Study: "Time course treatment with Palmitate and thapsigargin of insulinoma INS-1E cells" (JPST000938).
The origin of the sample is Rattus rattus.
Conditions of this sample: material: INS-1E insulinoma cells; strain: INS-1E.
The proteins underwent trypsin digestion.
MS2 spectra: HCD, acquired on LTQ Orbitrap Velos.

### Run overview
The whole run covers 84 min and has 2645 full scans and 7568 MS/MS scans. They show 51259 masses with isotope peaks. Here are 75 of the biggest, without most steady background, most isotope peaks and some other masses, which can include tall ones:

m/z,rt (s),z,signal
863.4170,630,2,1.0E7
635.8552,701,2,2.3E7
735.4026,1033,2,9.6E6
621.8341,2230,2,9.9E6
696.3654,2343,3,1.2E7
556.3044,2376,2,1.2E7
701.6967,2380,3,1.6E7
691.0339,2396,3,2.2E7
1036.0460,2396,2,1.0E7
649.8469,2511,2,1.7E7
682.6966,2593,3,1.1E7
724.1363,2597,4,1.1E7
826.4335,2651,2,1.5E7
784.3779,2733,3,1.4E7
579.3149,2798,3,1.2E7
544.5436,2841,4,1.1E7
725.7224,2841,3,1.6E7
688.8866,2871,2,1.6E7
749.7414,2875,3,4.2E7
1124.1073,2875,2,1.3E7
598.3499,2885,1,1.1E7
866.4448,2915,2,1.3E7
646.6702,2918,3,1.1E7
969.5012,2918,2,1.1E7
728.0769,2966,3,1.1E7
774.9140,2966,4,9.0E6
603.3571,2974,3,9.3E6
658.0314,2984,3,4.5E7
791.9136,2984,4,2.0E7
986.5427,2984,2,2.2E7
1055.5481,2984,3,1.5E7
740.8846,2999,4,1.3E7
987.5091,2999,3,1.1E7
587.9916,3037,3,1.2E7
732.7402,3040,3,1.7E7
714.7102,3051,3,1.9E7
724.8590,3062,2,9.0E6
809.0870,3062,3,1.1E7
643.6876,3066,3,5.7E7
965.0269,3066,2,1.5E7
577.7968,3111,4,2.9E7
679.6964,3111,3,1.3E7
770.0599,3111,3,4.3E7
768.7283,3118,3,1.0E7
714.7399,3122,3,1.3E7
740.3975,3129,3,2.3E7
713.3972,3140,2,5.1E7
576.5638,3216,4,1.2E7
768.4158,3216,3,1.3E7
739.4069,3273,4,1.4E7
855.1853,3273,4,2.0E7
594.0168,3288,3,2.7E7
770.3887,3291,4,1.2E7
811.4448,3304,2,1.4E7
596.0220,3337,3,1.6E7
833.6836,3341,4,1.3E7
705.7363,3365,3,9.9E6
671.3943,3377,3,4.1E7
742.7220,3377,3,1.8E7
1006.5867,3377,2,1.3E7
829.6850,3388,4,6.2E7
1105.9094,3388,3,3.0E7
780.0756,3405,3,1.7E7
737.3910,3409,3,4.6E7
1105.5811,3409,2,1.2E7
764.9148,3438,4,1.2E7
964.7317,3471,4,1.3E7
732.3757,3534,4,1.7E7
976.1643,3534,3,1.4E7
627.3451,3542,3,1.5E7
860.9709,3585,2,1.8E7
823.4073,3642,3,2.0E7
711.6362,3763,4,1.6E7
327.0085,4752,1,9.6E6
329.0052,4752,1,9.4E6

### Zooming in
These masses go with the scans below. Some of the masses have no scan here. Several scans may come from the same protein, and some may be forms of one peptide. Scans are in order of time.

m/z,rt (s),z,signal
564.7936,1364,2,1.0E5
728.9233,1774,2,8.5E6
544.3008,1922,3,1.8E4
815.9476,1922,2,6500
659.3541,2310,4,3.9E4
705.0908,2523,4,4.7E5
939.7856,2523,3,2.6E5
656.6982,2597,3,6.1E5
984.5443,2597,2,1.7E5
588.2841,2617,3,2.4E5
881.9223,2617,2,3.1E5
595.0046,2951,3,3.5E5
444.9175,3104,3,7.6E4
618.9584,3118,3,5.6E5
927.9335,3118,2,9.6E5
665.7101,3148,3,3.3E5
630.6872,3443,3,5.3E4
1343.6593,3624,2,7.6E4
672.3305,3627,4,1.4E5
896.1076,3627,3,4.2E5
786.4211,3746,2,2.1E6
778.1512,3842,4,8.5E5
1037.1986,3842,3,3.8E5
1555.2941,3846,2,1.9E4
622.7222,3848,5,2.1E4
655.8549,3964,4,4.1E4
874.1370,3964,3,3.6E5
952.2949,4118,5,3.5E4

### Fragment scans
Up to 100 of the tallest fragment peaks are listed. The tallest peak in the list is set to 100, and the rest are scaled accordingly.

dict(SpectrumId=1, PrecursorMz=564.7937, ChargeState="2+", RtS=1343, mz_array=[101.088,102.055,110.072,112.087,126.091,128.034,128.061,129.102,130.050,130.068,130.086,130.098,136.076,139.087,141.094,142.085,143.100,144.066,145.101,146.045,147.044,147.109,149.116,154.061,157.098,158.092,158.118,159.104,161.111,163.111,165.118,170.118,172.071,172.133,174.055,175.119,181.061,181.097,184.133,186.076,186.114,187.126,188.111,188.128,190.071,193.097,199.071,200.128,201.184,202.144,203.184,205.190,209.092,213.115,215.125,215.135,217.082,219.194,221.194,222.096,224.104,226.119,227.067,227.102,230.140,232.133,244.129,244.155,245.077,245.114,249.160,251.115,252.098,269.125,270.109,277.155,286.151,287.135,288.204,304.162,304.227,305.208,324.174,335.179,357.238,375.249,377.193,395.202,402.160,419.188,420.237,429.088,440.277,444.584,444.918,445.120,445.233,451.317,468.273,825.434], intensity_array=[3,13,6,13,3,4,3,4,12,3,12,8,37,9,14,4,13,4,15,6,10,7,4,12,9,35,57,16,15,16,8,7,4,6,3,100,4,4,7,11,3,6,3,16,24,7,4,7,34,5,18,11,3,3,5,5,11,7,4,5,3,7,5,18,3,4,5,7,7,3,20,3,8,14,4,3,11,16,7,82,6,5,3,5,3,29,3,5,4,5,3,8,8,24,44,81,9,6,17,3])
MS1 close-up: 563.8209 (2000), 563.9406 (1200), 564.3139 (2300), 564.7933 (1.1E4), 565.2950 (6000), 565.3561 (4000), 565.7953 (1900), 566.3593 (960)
Top candidate: not identified

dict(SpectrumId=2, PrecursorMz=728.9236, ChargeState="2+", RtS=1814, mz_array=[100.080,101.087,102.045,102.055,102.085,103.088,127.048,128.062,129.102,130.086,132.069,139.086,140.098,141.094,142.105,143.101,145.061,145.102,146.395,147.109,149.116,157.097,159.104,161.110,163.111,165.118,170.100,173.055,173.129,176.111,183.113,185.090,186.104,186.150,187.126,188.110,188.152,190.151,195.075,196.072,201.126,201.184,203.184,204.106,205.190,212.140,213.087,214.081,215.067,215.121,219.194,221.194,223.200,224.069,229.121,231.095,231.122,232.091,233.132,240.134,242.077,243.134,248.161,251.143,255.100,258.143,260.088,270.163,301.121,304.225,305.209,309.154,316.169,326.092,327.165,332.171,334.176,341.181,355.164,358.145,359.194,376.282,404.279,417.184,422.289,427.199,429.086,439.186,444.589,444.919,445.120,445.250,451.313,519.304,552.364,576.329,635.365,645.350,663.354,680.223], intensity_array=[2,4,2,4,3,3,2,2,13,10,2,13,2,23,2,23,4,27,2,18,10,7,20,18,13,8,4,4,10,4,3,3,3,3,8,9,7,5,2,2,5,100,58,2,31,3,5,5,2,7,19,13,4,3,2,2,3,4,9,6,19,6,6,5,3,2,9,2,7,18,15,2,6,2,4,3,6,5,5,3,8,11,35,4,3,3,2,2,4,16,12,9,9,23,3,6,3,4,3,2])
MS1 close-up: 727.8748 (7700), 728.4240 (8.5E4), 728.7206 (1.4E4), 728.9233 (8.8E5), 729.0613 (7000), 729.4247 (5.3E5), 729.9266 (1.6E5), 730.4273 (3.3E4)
Top candidate: none found

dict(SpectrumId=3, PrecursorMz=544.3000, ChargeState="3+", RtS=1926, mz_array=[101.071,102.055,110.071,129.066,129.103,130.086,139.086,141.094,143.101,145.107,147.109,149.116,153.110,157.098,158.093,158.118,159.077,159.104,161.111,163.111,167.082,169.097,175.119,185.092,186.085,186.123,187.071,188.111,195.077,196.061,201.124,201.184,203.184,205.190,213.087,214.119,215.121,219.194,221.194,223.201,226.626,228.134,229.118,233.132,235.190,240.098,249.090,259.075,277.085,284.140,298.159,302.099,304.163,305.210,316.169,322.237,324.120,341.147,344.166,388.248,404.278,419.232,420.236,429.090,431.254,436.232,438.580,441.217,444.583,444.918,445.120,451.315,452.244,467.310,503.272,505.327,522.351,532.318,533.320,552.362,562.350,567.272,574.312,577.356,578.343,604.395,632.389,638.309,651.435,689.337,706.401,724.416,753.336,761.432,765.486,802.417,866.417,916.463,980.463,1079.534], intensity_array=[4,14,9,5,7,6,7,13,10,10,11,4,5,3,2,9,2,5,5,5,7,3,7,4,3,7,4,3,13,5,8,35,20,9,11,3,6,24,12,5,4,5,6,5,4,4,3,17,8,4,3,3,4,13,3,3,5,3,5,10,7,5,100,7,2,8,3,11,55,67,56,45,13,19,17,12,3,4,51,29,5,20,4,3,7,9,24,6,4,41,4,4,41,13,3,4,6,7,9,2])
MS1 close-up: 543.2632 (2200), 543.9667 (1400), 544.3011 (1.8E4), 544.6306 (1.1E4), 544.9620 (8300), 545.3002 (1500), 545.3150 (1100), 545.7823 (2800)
Top candidate: (+304.21)-M(+15.99)DADINVTK(+304.21)
Posterior probability: 0.99
Protein: Formin-binding protein 1 (Fnbp1, Q8R511, Rattus norvegicus)
Explained peaks:
| m/z | ion |
|---|---|
| 451.315 | y1 |
| 552.362 | y2 |
| 651.435 | y3 |
| 765.486 | y4 |
| 452.244 | b1 |
| 567.272 | b2 |
| 638.309 | b3 |
| 753.336 | b4 |
| 866.417 | b5 |
| 980.463 | b6 |
| 1079.534 | b7 |
| 503.272 | b2-CH4SO |
| 574.312 | b3-CH4SO |
| 689.337 | b4-CH4SO |
| 802.417 | b5-CH4SO |
| 916.463 | b6-CH4SO |
| 305.210 | intact tag |

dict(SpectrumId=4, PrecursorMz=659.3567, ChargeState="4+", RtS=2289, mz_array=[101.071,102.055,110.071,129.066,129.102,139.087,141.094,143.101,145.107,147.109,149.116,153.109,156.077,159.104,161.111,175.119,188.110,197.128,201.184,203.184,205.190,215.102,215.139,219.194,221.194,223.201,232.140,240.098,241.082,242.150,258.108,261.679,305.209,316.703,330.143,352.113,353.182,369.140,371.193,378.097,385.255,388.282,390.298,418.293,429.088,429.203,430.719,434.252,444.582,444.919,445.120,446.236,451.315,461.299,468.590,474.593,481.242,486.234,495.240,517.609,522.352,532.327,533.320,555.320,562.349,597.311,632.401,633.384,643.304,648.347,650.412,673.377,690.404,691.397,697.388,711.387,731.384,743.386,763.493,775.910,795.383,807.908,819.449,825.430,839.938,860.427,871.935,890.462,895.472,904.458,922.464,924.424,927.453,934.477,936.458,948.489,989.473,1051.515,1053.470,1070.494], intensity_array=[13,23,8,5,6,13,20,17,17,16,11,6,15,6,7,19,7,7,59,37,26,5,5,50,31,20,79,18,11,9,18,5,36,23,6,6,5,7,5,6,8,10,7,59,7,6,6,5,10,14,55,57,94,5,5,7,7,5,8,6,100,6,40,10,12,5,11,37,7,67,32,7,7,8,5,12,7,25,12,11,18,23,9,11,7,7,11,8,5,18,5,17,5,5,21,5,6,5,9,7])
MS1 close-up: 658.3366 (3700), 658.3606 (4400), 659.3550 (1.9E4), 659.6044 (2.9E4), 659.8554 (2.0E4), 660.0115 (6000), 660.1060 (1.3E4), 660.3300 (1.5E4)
Top candidate: (+304.21)-IDDM(+15.99)EEK(+304.21)EQELQAK(+304.21)
Posterior probability: 0.99
Protein: Sarcolemmal membrane-associated protein (Slmap, P0C219, Rattus norvegicus)
Explained peaks:
| m/z | ion |
|---|---|
| 451.315 | y1 |
| 522.352 | y2 |
| 261.679 | y2 2+ |
| 650.412 | y3 |
| 763.493 | y4 |
| 418.293 | b1 |
| 533.320 | b2 |
| 648.347 | b3 |
| 795.383 | b4 |
| 924.424 | b5 |
| 1053.470 | b6 |
| 743.386 | b7 2+ |
| 807.908 | b8 2+ |
| 871.935 | b9 2+ |
| 936.458 | b10 2+ |
| 632.401 | y3-H2O |
| 633.384 | y3-NH3 |
| 731.384 | b4-CH4SO |
| 860.427 | b5-CH4SO |
| 989.473 | b6-CH4SO |
| 927.453 | b10-H2O 2+ |
| 390.298 | a1 |
| 353.182 | internal QEL-H2O |
| 371.193 | internal QEL |
| 378.097 | internal DDM(+15.99) |
| 673.377 | internal EEK(+304.21)-H2O |
| 690.404 | internal K(+304.21)EQ |
| 691.397 | internal EEK(+304.21) |
| 819.449 | internal EK(+304.21)EQ |
| 101.071 | immonium Q |
| 102.055 | immonium E |
| 305.209 | intact tag |

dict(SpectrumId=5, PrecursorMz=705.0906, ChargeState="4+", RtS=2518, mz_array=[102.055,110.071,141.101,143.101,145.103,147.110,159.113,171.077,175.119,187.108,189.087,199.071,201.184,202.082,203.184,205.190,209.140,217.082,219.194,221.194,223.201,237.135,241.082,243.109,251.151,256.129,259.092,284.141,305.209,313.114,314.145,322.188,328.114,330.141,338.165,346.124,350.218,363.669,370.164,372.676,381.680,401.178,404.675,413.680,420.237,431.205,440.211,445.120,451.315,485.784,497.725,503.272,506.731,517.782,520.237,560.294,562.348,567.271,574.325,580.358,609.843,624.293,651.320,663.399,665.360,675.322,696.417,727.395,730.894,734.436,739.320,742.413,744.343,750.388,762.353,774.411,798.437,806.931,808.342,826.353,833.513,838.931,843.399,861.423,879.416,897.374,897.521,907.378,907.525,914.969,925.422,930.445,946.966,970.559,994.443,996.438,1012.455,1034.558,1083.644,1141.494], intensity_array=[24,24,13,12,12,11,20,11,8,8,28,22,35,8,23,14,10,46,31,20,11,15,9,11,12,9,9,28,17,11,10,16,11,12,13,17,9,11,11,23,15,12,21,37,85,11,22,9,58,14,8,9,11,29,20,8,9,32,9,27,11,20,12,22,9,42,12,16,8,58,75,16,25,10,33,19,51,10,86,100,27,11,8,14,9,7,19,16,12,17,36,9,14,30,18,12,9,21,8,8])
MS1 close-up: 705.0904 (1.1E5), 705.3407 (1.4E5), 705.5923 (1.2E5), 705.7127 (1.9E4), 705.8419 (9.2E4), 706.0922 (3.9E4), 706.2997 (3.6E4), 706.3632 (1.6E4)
Top candidate: (+304.21)-DM(+15.99)GDSVSEESNQALHVAM(+15.99)EK(+304.21)
Posterior probability: 0.99
Protein: Golgin subfamily A member 2 (Golga2, Q62839, Rattus norvegicus)
Explained peaks:
| m/z | ion |
|---|---|
| 451.315 | y1 |
| 580.358 | y2 |
| 727.395 | y3 |
| 798.437 | y4 |
| 1034.558 | y6 |
| 517.782 | y6 2+ |
| 574.325 | y7 2+ |
| 609.843 | y8 2+ |
| 730.894 | y10 2+ |
| 774.411 | y11 2+ |
| 838.931 | y12 2+ |
| 946.966 | y14 2+ |
| 420.237 | b1 |
| 567.271 | b2 |
| 624.293 | b3 |
| 739.320 | b4 |
| 826.353 | b5 |
| 925.422 | b6 |
| 1012.455 | b7 |
| 1141.494 | b8 |
| 562.348 | y2-H2O |
| 663.399 | y3-CH4SO |
| 734.436 | y4-CH4SO |
| 970.559 | y6-CH4SO |
| 485.784 | y6-CH4SO 2+ |
| 1083.644 | y7-CH4SO |
| 665.360 | y9-NH3 2+ |
| 742.413 | y11-CH4SO 2+ |
| 806.931 | y12-CH4SO 2+ |
| 914.969 | y14-CH4SO 2+ |
| 503.272 | b2-CH4SO |
| 560.294 | b3-CH4SO |
| 675.322 | b4-CH4SO |
| 762.353 | b5-CH4SO |
| 808.342 | b5-H2O |
| 861.423 | b6-CH4SO |
| 994.443 | b7-H2O |
| 159.113 | internal SV-CO |
| 187.108 | internal SV |
| 189.087 | internal SE-CO |
| 199.071 | internal SE-H2O |
| 202.082 | internal SN |
| 209.140 | internal HV-CO |
| 217.082 | internal SE |
| 237.135 | internal HV |
| 241.082 | internal EE-H2O |
| 243.109 | internal NQ |
| 251.151 | internal LH |
| 259.092 | internal EE |
| 314.145 | internal NQA |
| 322.188 | internal ALH |
| 328.114 | internal SEE-H2O |
| 330.141 | internal SNQ |
| 346.124 | internal SEE |
| 350.218 | internal LHV |
| 401.178 | internal SNQA |
| 102.055 | immonium E |
| 110.071 | immonium H |
| 305.209 | intact tag |

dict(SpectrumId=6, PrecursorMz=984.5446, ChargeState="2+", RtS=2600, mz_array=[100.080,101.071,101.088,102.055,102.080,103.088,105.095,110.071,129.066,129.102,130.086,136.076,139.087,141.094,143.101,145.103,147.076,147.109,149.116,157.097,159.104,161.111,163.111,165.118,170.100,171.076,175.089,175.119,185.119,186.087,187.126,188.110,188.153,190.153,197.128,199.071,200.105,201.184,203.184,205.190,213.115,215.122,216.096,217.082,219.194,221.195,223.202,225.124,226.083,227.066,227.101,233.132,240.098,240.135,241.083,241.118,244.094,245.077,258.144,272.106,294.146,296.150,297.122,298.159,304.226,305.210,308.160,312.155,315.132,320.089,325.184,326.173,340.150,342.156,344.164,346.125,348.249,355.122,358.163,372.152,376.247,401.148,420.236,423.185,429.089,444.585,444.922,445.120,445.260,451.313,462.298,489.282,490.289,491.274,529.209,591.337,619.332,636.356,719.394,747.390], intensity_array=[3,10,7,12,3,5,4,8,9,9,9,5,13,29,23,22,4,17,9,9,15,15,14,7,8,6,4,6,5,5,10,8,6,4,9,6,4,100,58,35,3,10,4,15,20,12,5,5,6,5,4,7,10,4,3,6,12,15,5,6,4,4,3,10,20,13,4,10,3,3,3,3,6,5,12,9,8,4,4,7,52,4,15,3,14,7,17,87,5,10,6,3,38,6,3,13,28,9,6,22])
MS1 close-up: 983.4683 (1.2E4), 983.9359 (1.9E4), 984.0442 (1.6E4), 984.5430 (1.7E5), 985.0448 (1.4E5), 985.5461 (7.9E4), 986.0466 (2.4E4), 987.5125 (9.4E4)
Top candidate: (+304.21)-ANEQLTDELAQK(+304.21)
Posterior probability: 0.90
Protein: Kinesin heavy chain isoform 5C (Kif5c, P56536, Rattus norvegicus)
Explained peaks:
| m/z | ion |
|---|---|
| 451.313 | y1 |
| 376.247 | b1 |
| 490.289 | b2 |
| 619.332 | b3 |
| 747.390 | b4 |
| 348.249 | a1 |
| 462.298 | a2 |
| 591.337 | a3 |
| 719.394 | a4 |
| 101.071 | immonium Q |
| 102.055 | immonium E |
| 305.210 | intact tag |

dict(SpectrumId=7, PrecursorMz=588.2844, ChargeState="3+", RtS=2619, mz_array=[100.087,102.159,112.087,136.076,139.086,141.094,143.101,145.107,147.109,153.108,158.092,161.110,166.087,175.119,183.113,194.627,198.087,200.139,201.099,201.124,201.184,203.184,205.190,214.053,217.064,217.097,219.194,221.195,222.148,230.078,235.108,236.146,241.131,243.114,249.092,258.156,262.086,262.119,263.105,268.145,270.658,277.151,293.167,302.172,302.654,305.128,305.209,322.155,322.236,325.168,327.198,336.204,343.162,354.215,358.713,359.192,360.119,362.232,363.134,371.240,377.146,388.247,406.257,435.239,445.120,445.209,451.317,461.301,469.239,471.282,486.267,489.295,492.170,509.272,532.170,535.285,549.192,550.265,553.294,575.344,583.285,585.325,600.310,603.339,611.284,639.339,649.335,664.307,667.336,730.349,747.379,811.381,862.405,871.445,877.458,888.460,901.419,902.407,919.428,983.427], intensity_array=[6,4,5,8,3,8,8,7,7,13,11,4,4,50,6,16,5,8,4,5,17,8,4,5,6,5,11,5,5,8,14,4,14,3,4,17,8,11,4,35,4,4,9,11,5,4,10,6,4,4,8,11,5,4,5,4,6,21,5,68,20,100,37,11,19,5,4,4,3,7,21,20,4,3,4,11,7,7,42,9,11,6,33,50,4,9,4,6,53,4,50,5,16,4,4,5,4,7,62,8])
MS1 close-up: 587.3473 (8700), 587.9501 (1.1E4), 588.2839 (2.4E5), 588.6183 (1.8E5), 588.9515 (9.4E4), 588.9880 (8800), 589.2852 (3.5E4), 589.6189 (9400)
Top candidate: (+304.21)-TM(+15.99)NLGDFNDIM(+15.99)R
Posterior probability: 0.99
Protein: Trinucleotide repeat containing adaptor 6B (Tnrc6b, A0A0G2K6R0, Rattus norvegicus)
Explained peaks:
| m/z | ion |
|---|---|
| 175.119 | y1 |
| 322.155 | y2 |
| 435.239 | y3 |
| 550.265 | y4 |
| 664.307 | y5 |
| 811.381 | y6 |
| 983.427 | y8 |
| 406.257 | b1 |
| 553.294 | b2 |
| 667.336 | b3 |
| 158.092 | y1-NH3 |
| 258.156 | y2-CH4SO |
| 305.128 | y2-NH3 |
| 371.240 | y3-CH4SO |
| 486.267 | y4-CH4SO |
| 600.310 | y5-CH4SO |
| 747.379 | y6-CH4SO |
| 862.405 | y7-CH4SO |
| 919.428 | y8-CH4SO |
| 489.295 | b2-CH4SO |
| 535.285 | b2-H2O |
| 603.339 | b3-CH4SO |
| 649.335 | b3-H2O |
| 639.339 | a3 |
| 343.162 | internal NDI |
| 377.146 | internal DFN |
| 492.170 | internal DFND |
| 112.087 | immonium R-NH3 |
| 305.209 | intact tag |

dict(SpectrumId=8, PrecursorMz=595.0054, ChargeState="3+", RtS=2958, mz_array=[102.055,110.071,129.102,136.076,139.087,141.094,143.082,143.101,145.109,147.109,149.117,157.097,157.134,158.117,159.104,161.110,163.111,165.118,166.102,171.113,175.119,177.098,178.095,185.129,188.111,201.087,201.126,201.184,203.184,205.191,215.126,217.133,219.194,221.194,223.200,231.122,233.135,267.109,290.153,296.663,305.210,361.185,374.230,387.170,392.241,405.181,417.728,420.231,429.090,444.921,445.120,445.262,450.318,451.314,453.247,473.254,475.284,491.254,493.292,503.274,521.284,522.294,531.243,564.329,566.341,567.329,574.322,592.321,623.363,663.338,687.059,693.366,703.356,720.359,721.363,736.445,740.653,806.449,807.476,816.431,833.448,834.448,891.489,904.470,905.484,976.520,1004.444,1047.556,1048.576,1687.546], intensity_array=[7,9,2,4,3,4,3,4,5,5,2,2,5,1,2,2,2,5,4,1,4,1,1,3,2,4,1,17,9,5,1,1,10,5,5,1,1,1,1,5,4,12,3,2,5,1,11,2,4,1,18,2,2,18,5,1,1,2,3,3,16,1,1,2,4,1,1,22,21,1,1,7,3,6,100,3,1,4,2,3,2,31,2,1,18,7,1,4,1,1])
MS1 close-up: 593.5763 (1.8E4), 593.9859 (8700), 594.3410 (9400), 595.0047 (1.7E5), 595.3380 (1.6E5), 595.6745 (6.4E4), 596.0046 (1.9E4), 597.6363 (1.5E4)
Top candidate: (+304.21)-SEAELAAALGDK(+304.21)
Posterior probability: 0.99
Protein: Lamin B2 (Lmnb2, D3ZLC1, Rattus norvegicus)
Explained peaks:
| m/z | ion |
|---|---|
| 451.314 | y1 |
| 566.341 | y2 |
| 623.363 | y3 |
| 736.445 | y4 |
| 807.476 | y5 |
| 475.284 | y7 2+ |
| 392.241 | b1 |
| 521.284 | b2 |
| 592.321 | b3 |
| 721.363 | b4 |
| 834.448 | b5 |
| 905.484 | b6 |
| 976.520 | b7 |
| 1047.556 | b8 |
| 503.274 | b2-H2O |
| 703.356 | b4-H2O |
| 816.431 | b5-H2O |
| 493.292 | a2 |
| 564.329 | a3 |
| 693.366 | a4 |
| 806.449 | a5 |
| 143.082 | internal AA |
| 157.134 | internal LA-CO |
| 171.113 | internal LG |
| 185.129 | internal LA |
| 201.087 | internal EA |
| 102.055 | immonium E |
| 305.210 | intact tag |
| 522.294 | b2 isotope |
| 1048.576 | b8 isotope |

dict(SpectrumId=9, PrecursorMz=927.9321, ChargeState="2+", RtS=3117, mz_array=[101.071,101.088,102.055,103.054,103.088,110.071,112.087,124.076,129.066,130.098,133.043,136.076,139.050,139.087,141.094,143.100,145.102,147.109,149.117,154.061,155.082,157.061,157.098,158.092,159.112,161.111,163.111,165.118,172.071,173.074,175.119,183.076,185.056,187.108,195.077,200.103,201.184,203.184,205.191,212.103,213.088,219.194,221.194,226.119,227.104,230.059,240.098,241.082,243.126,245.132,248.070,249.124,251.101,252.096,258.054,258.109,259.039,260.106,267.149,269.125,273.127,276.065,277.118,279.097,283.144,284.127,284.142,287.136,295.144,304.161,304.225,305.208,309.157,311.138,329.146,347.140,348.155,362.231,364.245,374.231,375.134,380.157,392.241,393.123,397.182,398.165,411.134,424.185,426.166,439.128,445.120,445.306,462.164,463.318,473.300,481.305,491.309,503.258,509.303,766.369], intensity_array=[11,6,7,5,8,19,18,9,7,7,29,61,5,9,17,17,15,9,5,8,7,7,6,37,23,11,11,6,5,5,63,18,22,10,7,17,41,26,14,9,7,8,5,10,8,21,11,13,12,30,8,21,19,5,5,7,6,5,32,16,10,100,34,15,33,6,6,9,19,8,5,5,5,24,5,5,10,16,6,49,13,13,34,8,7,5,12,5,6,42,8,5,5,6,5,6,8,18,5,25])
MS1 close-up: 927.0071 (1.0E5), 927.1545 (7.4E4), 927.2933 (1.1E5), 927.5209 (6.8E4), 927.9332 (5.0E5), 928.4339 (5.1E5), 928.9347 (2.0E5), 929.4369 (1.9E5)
Top candidate: (+304.21)-SVC(+57.02)DYFFEAQER
Posterior probability: 0.99
Protein: AP-3 complex subunit mu-2 (Ap3m2, P53678, Rattus norvegicus)
Explained peaks:
| m/z | ion |
|---|---|
| 175.119 | y1 |
| 304.161 | y2 |
| 503.258 | y4 |
| 392.241 | b1 |
| 491.309 | b2 |
| 766.369 | b4 |
| 158.092 | y1-NH3 |
| 287.136 | y2-NH3 |
| 473.300 | b2-H2O |
| 364.245 | a1 |
| 463.318 | a2 |
| 101.071 | immonium Q |
| 102.055 | immonium E |
| 112.087 | immonium R-NH3 |
| 133.043 | immonium C(cam) |
| 136.076 | immonium Y |
| 305.208 | intact tag |

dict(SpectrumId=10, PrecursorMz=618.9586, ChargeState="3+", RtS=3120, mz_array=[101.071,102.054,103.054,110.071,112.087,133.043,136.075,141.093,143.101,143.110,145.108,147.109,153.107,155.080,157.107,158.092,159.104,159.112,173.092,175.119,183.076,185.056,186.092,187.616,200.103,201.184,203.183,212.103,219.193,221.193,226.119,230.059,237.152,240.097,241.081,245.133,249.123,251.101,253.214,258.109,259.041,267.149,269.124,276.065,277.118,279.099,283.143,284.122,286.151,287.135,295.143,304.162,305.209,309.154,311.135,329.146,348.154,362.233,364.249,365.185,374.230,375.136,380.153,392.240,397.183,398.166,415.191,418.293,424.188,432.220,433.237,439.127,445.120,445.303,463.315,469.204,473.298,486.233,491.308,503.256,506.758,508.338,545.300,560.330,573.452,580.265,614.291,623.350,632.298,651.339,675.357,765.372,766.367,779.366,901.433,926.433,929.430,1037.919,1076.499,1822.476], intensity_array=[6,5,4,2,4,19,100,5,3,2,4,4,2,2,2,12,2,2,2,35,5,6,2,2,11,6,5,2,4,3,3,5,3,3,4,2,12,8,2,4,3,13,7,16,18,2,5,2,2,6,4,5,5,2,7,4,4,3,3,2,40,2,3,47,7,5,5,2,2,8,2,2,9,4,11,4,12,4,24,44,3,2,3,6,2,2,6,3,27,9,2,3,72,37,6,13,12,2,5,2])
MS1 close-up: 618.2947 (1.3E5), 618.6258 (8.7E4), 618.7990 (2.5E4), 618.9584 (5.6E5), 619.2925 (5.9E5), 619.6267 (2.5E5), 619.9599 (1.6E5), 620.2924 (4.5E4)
The same neutral mass as scan 9, in a different charge state and at about the same time. Shared peaks include scan 9's b1, b2, b4, y1, y2 and y4.
Top candidate: (+304.21)-SVC(+57.02)DYFFEAQER
Posterior probability: 0.99
Protein: AP-3 complex subunit mu-2 (Ap3m2, P53678, Rattus norvegicus)
Explained peaks:
| m/z | ion |
|---|---|
| 175.119 | y1 |
| 304.162 | y2 |
| 432.220 | y3 |
| 503.256 | y4 |
| 632.298 | y5 |
| 779.366 | y6 |
| 926.433 | y7 |
| 392.240 | b1 |
| 491.308 | b2 |
| 651.339 | b3 |
| 766.367 | b4 |
| 929.430 | b5 |
| 1076.499 | b6 |
| 157.107 | y1-H2O |
| 158.092 | y1-NH3 |
| 286.151 | y2-H2O |
| 287.135 | y2-NH3 |
| 415.191 | y3-NH3 |
| 486.233 | y4-NH3 |
| 614.291 | y5-H2O |
| 473.298 | b2-H2O |
| 364.249 | a1 |
| 463.315 | a2 |
| 623.350 | a3 |
| 901.433 | a5 |
| 200.103 | internal AQ |
| 240.097 | internal QE-H2O |
| 249.123 | internal FE-CO |
| 251.101 | internal DY-CO |
| 258.109 | internal QE |
| 267.149 | internal FF-CO |
| 276.065 | internal C(+57.02)D |
| 277.118 | internal FE |
| 279.099 | internal DY |
| 283.143 | internal YF-CO |
| 295.143 | internal FF |
| 311.135 | internal YF |
| 329.146 | internal EAQ |
| 348.154 | internal FEA |
| 375.136 | internal VC(+57.02)D |
| 424.188 | internal FFE |
| 439.127 | internal C(+57.02)DY |
| 101.071 | immonium Q |
| 102.054 | immonium E |
| 112.087 | immonium R-NH3 |
| 133.043 | immonium C(cam) |
| 136.075 | immonium Y |
| 305.209 | intact tag |

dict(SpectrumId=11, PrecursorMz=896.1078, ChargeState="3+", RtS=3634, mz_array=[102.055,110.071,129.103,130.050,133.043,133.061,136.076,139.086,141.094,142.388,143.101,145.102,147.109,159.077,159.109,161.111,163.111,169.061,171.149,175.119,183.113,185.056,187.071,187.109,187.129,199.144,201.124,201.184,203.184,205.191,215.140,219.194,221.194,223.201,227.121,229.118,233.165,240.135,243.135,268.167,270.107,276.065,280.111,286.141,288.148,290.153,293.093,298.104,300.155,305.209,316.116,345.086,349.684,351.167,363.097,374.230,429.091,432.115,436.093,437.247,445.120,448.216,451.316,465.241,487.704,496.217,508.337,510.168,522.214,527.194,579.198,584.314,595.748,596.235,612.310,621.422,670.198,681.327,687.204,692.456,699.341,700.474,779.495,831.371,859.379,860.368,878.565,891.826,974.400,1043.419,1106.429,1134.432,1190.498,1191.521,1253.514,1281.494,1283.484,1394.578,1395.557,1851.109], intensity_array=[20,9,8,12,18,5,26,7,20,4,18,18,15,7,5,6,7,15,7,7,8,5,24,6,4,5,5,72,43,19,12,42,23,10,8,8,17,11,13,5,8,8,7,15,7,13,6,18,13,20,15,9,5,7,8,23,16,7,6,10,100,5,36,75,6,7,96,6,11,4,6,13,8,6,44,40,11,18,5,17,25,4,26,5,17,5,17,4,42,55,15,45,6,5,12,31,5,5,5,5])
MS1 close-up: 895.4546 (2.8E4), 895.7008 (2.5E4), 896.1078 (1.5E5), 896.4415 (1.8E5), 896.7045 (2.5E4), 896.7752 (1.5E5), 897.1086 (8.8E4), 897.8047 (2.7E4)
Top candidate: (+304.21)-C(+57.02)FSC(+57.02)DC(+57.02)FIEGEVVSALGK(+304.21)
Posterior probability: 0.99
Protein: Actin-binding LIM protein 2 (Ablim2, Q6KC51, Rattus norvegicus)
Explained peaks:
| m/z | ion |
|---|---|
| 451.316 | y1 |
| 508.337 | y2 |
| 621.422 | y3 |
| 692.456 | y4 |
| 779.495 | y5 |
| 878.565 | y6 |
| 465.241 | b1 |
| 612.310 | b2 |
| 699.341 | b3 |
| 859.379 | b4 |
| 974.400 | b5 |
| 1134.432 | b6 |
| 1281.494 | b7 |
| 1394.578 | b8 |
| 681.327 | b3-H2O |
| 437.247 | a1 |
| 584.314 | a2 |
| 831.371 | a4 |
| 1106.429 | a6 |
| 1253.514 | a7 |
| 286.141 | internal GEV |
| 298.104 | internal EGE-H2O |
| 300.155 | internal IEG |
| 316.116 | internal EGE |
| 345.086 | internal SC(+57.02)D-H2O |
| 363.097 | internal SC(+57.02)D |
| 436.093 | internal C(+57.02)DC(+57.02) |
| 510.168 | internal FSC(+57.02)D |
| 102.055 | immonium E |
| 133.043 | immonium C(cam) |
| 305.209 | intact tag |
| 860.368 | b4 isotope |

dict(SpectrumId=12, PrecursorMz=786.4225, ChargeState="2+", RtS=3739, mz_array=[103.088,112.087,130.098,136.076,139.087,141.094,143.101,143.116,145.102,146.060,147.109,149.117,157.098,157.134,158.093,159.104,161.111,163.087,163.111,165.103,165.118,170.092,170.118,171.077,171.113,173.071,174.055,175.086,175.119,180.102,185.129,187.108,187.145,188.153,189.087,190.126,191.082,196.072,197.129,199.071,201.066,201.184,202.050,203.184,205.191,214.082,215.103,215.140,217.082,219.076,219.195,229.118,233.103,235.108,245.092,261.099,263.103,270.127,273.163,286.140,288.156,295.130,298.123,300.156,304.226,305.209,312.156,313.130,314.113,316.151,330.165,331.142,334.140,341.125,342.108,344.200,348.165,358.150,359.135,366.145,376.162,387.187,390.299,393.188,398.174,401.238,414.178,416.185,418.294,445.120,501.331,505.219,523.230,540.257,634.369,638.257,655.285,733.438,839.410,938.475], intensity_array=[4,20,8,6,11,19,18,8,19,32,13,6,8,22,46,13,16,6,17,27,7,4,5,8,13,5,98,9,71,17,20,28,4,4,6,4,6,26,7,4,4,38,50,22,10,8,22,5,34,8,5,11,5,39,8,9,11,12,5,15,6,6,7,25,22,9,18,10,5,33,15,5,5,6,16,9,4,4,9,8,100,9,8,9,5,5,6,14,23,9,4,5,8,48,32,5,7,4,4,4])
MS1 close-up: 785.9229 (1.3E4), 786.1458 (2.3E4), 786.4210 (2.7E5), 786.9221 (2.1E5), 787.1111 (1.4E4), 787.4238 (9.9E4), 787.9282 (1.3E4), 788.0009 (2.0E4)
Top candidate: (+304.21)-TLDVPSSQQHR
Posterior probability: 0.30
Protein: Unconventional myosin-IXb (Myo9b, Q63358, Rattus norvegicus), if the peptide is right
Explained peaks:
| m/z | ion |
|---|---|
| 175.119 | y1 |
| 839.410 | y7 |
| 938.475 | y8 |
| 634.369 | b3 |
| 733.438 | b4 |
| 158.093 | y1-NH3 |
| 501.331 | b2-H2O |
| 112.087 | immonium R-NH3 |
| 305.209 | intact tag |

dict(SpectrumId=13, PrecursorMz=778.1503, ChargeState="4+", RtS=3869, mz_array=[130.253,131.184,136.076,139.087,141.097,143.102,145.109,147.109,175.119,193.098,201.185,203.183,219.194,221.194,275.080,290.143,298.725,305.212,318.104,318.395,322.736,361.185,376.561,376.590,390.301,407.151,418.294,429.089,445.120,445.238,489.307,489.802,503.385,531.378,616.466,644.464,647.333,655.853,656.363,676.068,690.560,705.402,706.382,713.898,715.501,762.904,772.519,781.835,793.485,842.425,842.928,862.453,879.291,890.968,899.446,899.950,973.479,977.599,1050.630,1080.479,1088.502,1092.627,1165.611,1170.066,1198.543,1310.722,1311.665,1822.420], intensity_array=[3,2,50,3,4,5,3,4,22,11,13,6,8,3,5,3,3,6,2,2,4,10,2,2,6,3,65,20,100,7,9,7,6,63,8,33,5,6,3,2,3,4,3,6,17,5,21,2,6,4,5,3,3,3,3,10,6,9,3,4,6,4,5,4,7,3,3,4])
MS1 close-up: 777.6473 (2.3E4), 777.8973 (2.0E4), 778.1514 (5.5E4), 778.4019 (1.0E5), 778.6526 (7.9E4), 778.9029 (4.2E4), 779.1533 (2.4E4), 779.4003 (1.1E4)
Top candidate: (+304.21)-LLLAGYDDFNC(+57.02)NVW(+31.99)DALK(+304.21)ADR
Posterior probability: 0.90
Protein: Guanine nucleotide-binding protein G(I)/G(S)/G(T) subunit beta-1 (Gnb1, P54311, Rattus norvegicus)
Explained peaks:
| m/z | ion |
|---|---|
| 175.119 | y1 |
| 290.143 | y2 |
| 361.185 | y3 |
| 793.485 | y4 |
| 977.599 | y6 |
| 489.307 | y6 2+ |
| 1092.627 | y7 |
| 1310.722 | y8 |
| 655.853 | y8 2+ |
| 705.402 | y9 2+ |
| 842.425 | y11 2+ |
| 899.446 | y12 2+ |
| 418.294 | b1 |
| 531.378 | b2 |
| 644.464 | b3 |
| 715.501 | b4 |
| 772.519 | b5 |
| 1050.630 | b7 |
| 1165.611 | b8 |
| 647.333 | y8-NH3 2+ |
| 390.301 | a1 |
| 503.385 | a2 |
| 616.466 | a3 |
| 275.080 | internal NC(+57.02) |
| 407.151 | internal AGYD |
| 136.076 | immonium Y |
| 305.212 | intact tag |
| 489.802 | y6 2+ isotope |
| 656.363 | y8 2+ isotope |
| 842.928 | y11 2+ isotope |

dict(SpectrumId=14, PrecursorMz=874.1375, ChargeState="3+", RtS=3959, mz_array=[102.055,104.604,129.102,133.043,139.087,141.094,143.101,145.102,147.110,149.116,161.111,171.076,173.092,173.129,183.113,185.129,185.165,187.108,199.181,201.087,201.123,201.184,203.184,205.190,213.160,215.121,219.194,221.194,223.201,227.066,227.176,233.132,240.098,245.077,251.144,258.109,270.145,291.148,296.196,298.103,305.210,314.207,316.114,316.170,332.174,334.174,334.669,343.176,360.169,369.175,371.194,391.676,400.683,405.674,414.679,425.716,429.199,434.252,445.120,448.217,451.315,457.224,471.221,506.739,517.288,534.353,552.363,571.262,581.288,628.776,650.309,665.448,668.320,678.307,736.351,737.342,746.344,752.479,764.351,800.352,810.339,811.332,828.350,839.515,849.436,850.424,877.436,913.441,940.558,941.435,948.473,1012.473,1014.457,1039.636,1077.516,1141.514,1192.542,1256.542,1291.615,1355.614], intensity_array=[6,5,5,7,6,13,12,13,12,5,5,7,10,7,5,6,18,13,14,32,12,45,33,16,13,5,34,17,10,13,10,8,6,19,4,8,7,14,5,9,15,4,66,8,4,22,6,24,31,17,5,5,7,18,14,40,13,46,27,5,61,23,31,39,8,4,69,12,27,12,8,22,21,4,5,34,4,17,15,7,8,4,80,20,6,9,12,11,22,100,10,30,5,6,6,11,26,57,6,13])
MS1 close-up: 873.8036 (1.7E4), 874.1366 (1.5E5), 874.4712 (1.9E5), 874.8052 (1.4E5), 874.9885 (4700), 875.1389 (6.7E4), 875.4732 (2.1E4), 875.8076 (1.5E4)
Top candidate: (+304.21)-EM(+15.99)SC(+57.02)IAEDVIIVTSSLTK(+304.21)
Posterior probability: 0.99
Protein: Coatomer subunit gamma-1 (Copg1, Q4AEF8, Rattus norvegicus)
Explained peaks:
| m/z | ion |
|---|---|
| 451.315 | y1 |
| 552.363 | y2 |
| 665.448 | y3 |
| 752.479 | y4 |
| 839.515 | y5 |
| 940.558 | y6 |
| 1039.636 | y7 |
| 434.252 | b1 |
| 581.288 | b2 |
| 668.320 | b3 |
| 828.350 | b4 |
| 941.435 | b5 |
| 1012.473 | b6 |
| 1141.514 | b7 |
| 1256.542 | b8 |
| 1355.614 | b9 |
| 534.353 | y2-H2O |
| 517.288 | b2-CH4SO |
| 650.309 | b3-H2O |
| 764.351 | b4-CH4SO |
| 810.339 | b4-H2O |
| 877.436 | b5-CH4SO |
| 948.473 | b6-CH4SO |
| 1077.516 | b7-CH4SO |
| 1192.542 | b8-CH4SO |
| 1291.615 | b9-CH4SO |
| 800.352 | a4 |
| 913.441 | a5 |
| 296.196 | internal IVT-H2O |
| 298.103 | internal AED-H2O |
| 314.207 | internal IVT |
| 316.114 | internal AED |
| 429.199 | internal IAED |
| 457.224 | internal EDVI |
| 102.055 | immonium E |
| 133.043 | immonium C(cam) |
| 305.210 | intact tag |
| 811.332 | b4-H2O isotope |

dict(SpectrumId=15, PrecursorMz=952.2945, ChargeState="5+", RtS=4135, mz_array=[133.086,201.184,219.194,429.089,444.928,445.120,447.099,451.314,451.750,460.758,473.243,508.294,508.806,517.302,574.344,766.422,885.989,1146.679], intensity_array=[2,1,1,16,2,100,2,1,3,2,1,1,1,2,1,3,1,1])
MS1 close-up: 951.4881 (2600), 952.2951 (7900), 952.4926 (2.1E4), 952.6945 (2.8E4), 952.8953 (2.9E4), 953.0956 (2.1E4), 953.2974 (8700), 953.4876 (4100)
Top candidate: no confident match

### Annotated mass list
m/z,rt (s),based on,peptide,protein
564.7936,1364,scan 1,not assigned,-
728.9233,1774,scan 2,not assigned,-
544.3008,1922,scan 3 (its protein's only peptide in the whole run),(+304.21)-M(+15.99)DADINVTK(+304.21),Fnbp1 (rests on one peptide)
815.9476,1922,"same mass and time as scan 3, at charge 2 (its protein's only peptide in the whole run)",(+304.21)-M(+15.99)DADINVTK(+304.21),Fnbp1 (rests on one peptide)
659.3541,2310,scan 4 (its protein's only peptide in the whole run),(+304.21)-IDDM(+15.99)EEK(+304.21)EQELQAK(+304.21),Slmap (rests on one peptide)
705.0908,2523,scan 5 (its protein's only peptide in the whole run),(+304.21)-DM(+15.99)GDSVSEESNQALHVAM(+15.99)EK(+304.21),Golga2 (rests on one peptide)
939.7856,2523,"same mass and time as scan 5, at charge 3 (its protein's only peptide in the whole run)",(+304.21)-DM(+15.99)GDSVSEESNQALHVAM(+15.99)EK(+304.21),Golga2 (rests on one peptide)
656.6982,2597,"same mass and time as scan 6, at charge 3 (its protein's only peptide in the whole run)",(+304.21)-ANEQLTDELAQK(+304.21),Kif5c (rests on one peptide)
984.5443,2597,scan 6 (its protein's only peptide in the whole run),(+304.21)-ANEQLTDELAQK(+304.21),Kif5c (rests on one peptide)
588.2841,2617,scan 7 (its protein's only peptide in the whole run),(+304.21)-TM(+15.99)NLGDFNDIM(+15.99)R,Tnrc6b (rests on one peptide)
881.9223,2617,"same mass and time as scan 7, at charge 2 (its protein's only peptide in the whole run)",(+304.21)-TM(+15.99)NLGDFNDIM(+15.99)R,Tnrc6b (rests on one peptide)
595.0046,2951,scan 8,(+304.21)-SEAELAAALGDK(+304.21),Lmnb2
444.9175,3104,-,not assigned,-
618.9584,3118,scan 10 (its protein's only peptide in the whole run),(+304.21)-SVC(+57.02)DYFFEAQER,Ap3m2 (rests on one peptide)
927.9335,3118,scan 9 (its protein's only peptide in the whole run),(+304.21)-SVC(+57.02)DYFFEAQER,Ap3m2 (rests on one peptide)
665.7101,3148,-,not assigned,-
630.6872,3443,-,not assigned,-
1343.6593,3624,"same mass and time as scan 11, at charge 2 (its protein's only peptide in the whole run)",(+304.21)-C(+57.02)FSC(+57.02)DC(+57.02)FIEGEVVSALGK(+304.21),Ablim2 (rests on one peptide)
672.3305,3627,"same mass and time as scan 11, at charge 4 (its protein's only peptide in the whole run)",(+304.21)-C(+57.02)FSC(+57.02)DC(+57.02)FIEGEVVSALGK(+304.21),Ablim2 (rests on one peptide)
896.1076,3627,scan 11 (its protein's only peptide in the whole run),(+304.21)-C(+57.02)FSC(+57.02)DC(+57.02)FIEGEVVSALGK(+304.21),Ablim2 (rests on one peptide)
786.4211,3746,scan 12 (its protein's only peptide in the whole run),(+304.21)-TLDVPSSQQHR (only a guess),"Myo9b, if the peptide is right (rests on one peptide)"
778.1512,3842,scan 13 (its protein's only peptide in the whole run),(+304.21)-LLLAGYDDFNC(+57.02)NVW(+31.99)DALK(+304.21)ADR,Gnb1 (rests on one peptide)
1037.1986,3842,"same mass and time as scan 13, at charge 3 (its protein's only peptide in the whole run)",(+304.21)-LLLAGYDDFNC(+57.02)NVW(+31.99)DALK(+304.21)ADR,Gnb1 (rests on one peptide)
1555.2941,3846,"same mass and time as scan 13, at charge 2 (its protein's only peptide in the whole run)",(+304.21)-LLLAGYDDFNC(+57.02)NVW(+31.99)DALK(+304.21)ADR,Gnb1 (rests on one peptide)
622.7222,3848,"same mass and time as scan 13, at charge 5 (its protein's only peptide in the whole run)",(+304.21)-LLLAGYDDFNC(+57.02)NVW(+31.99)DALK(+304.21)ADR,Gnb1 (rests on one peptide)
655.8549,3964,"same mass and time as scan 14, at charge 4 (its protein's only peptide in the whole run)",(+304.21)-EM(+15.99)SC(+57.02)IAEDVIIVTSSLTK(+304.21),Copg1 (rests on one peptide)
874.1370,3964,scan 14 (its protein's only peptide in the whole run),(+304.21)-EM(+15.99)SC(+57.02)IAEDVIIVTSSLTK(+304.21),Copg1 (rests on one peptide)
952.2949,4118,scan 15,not assigned,-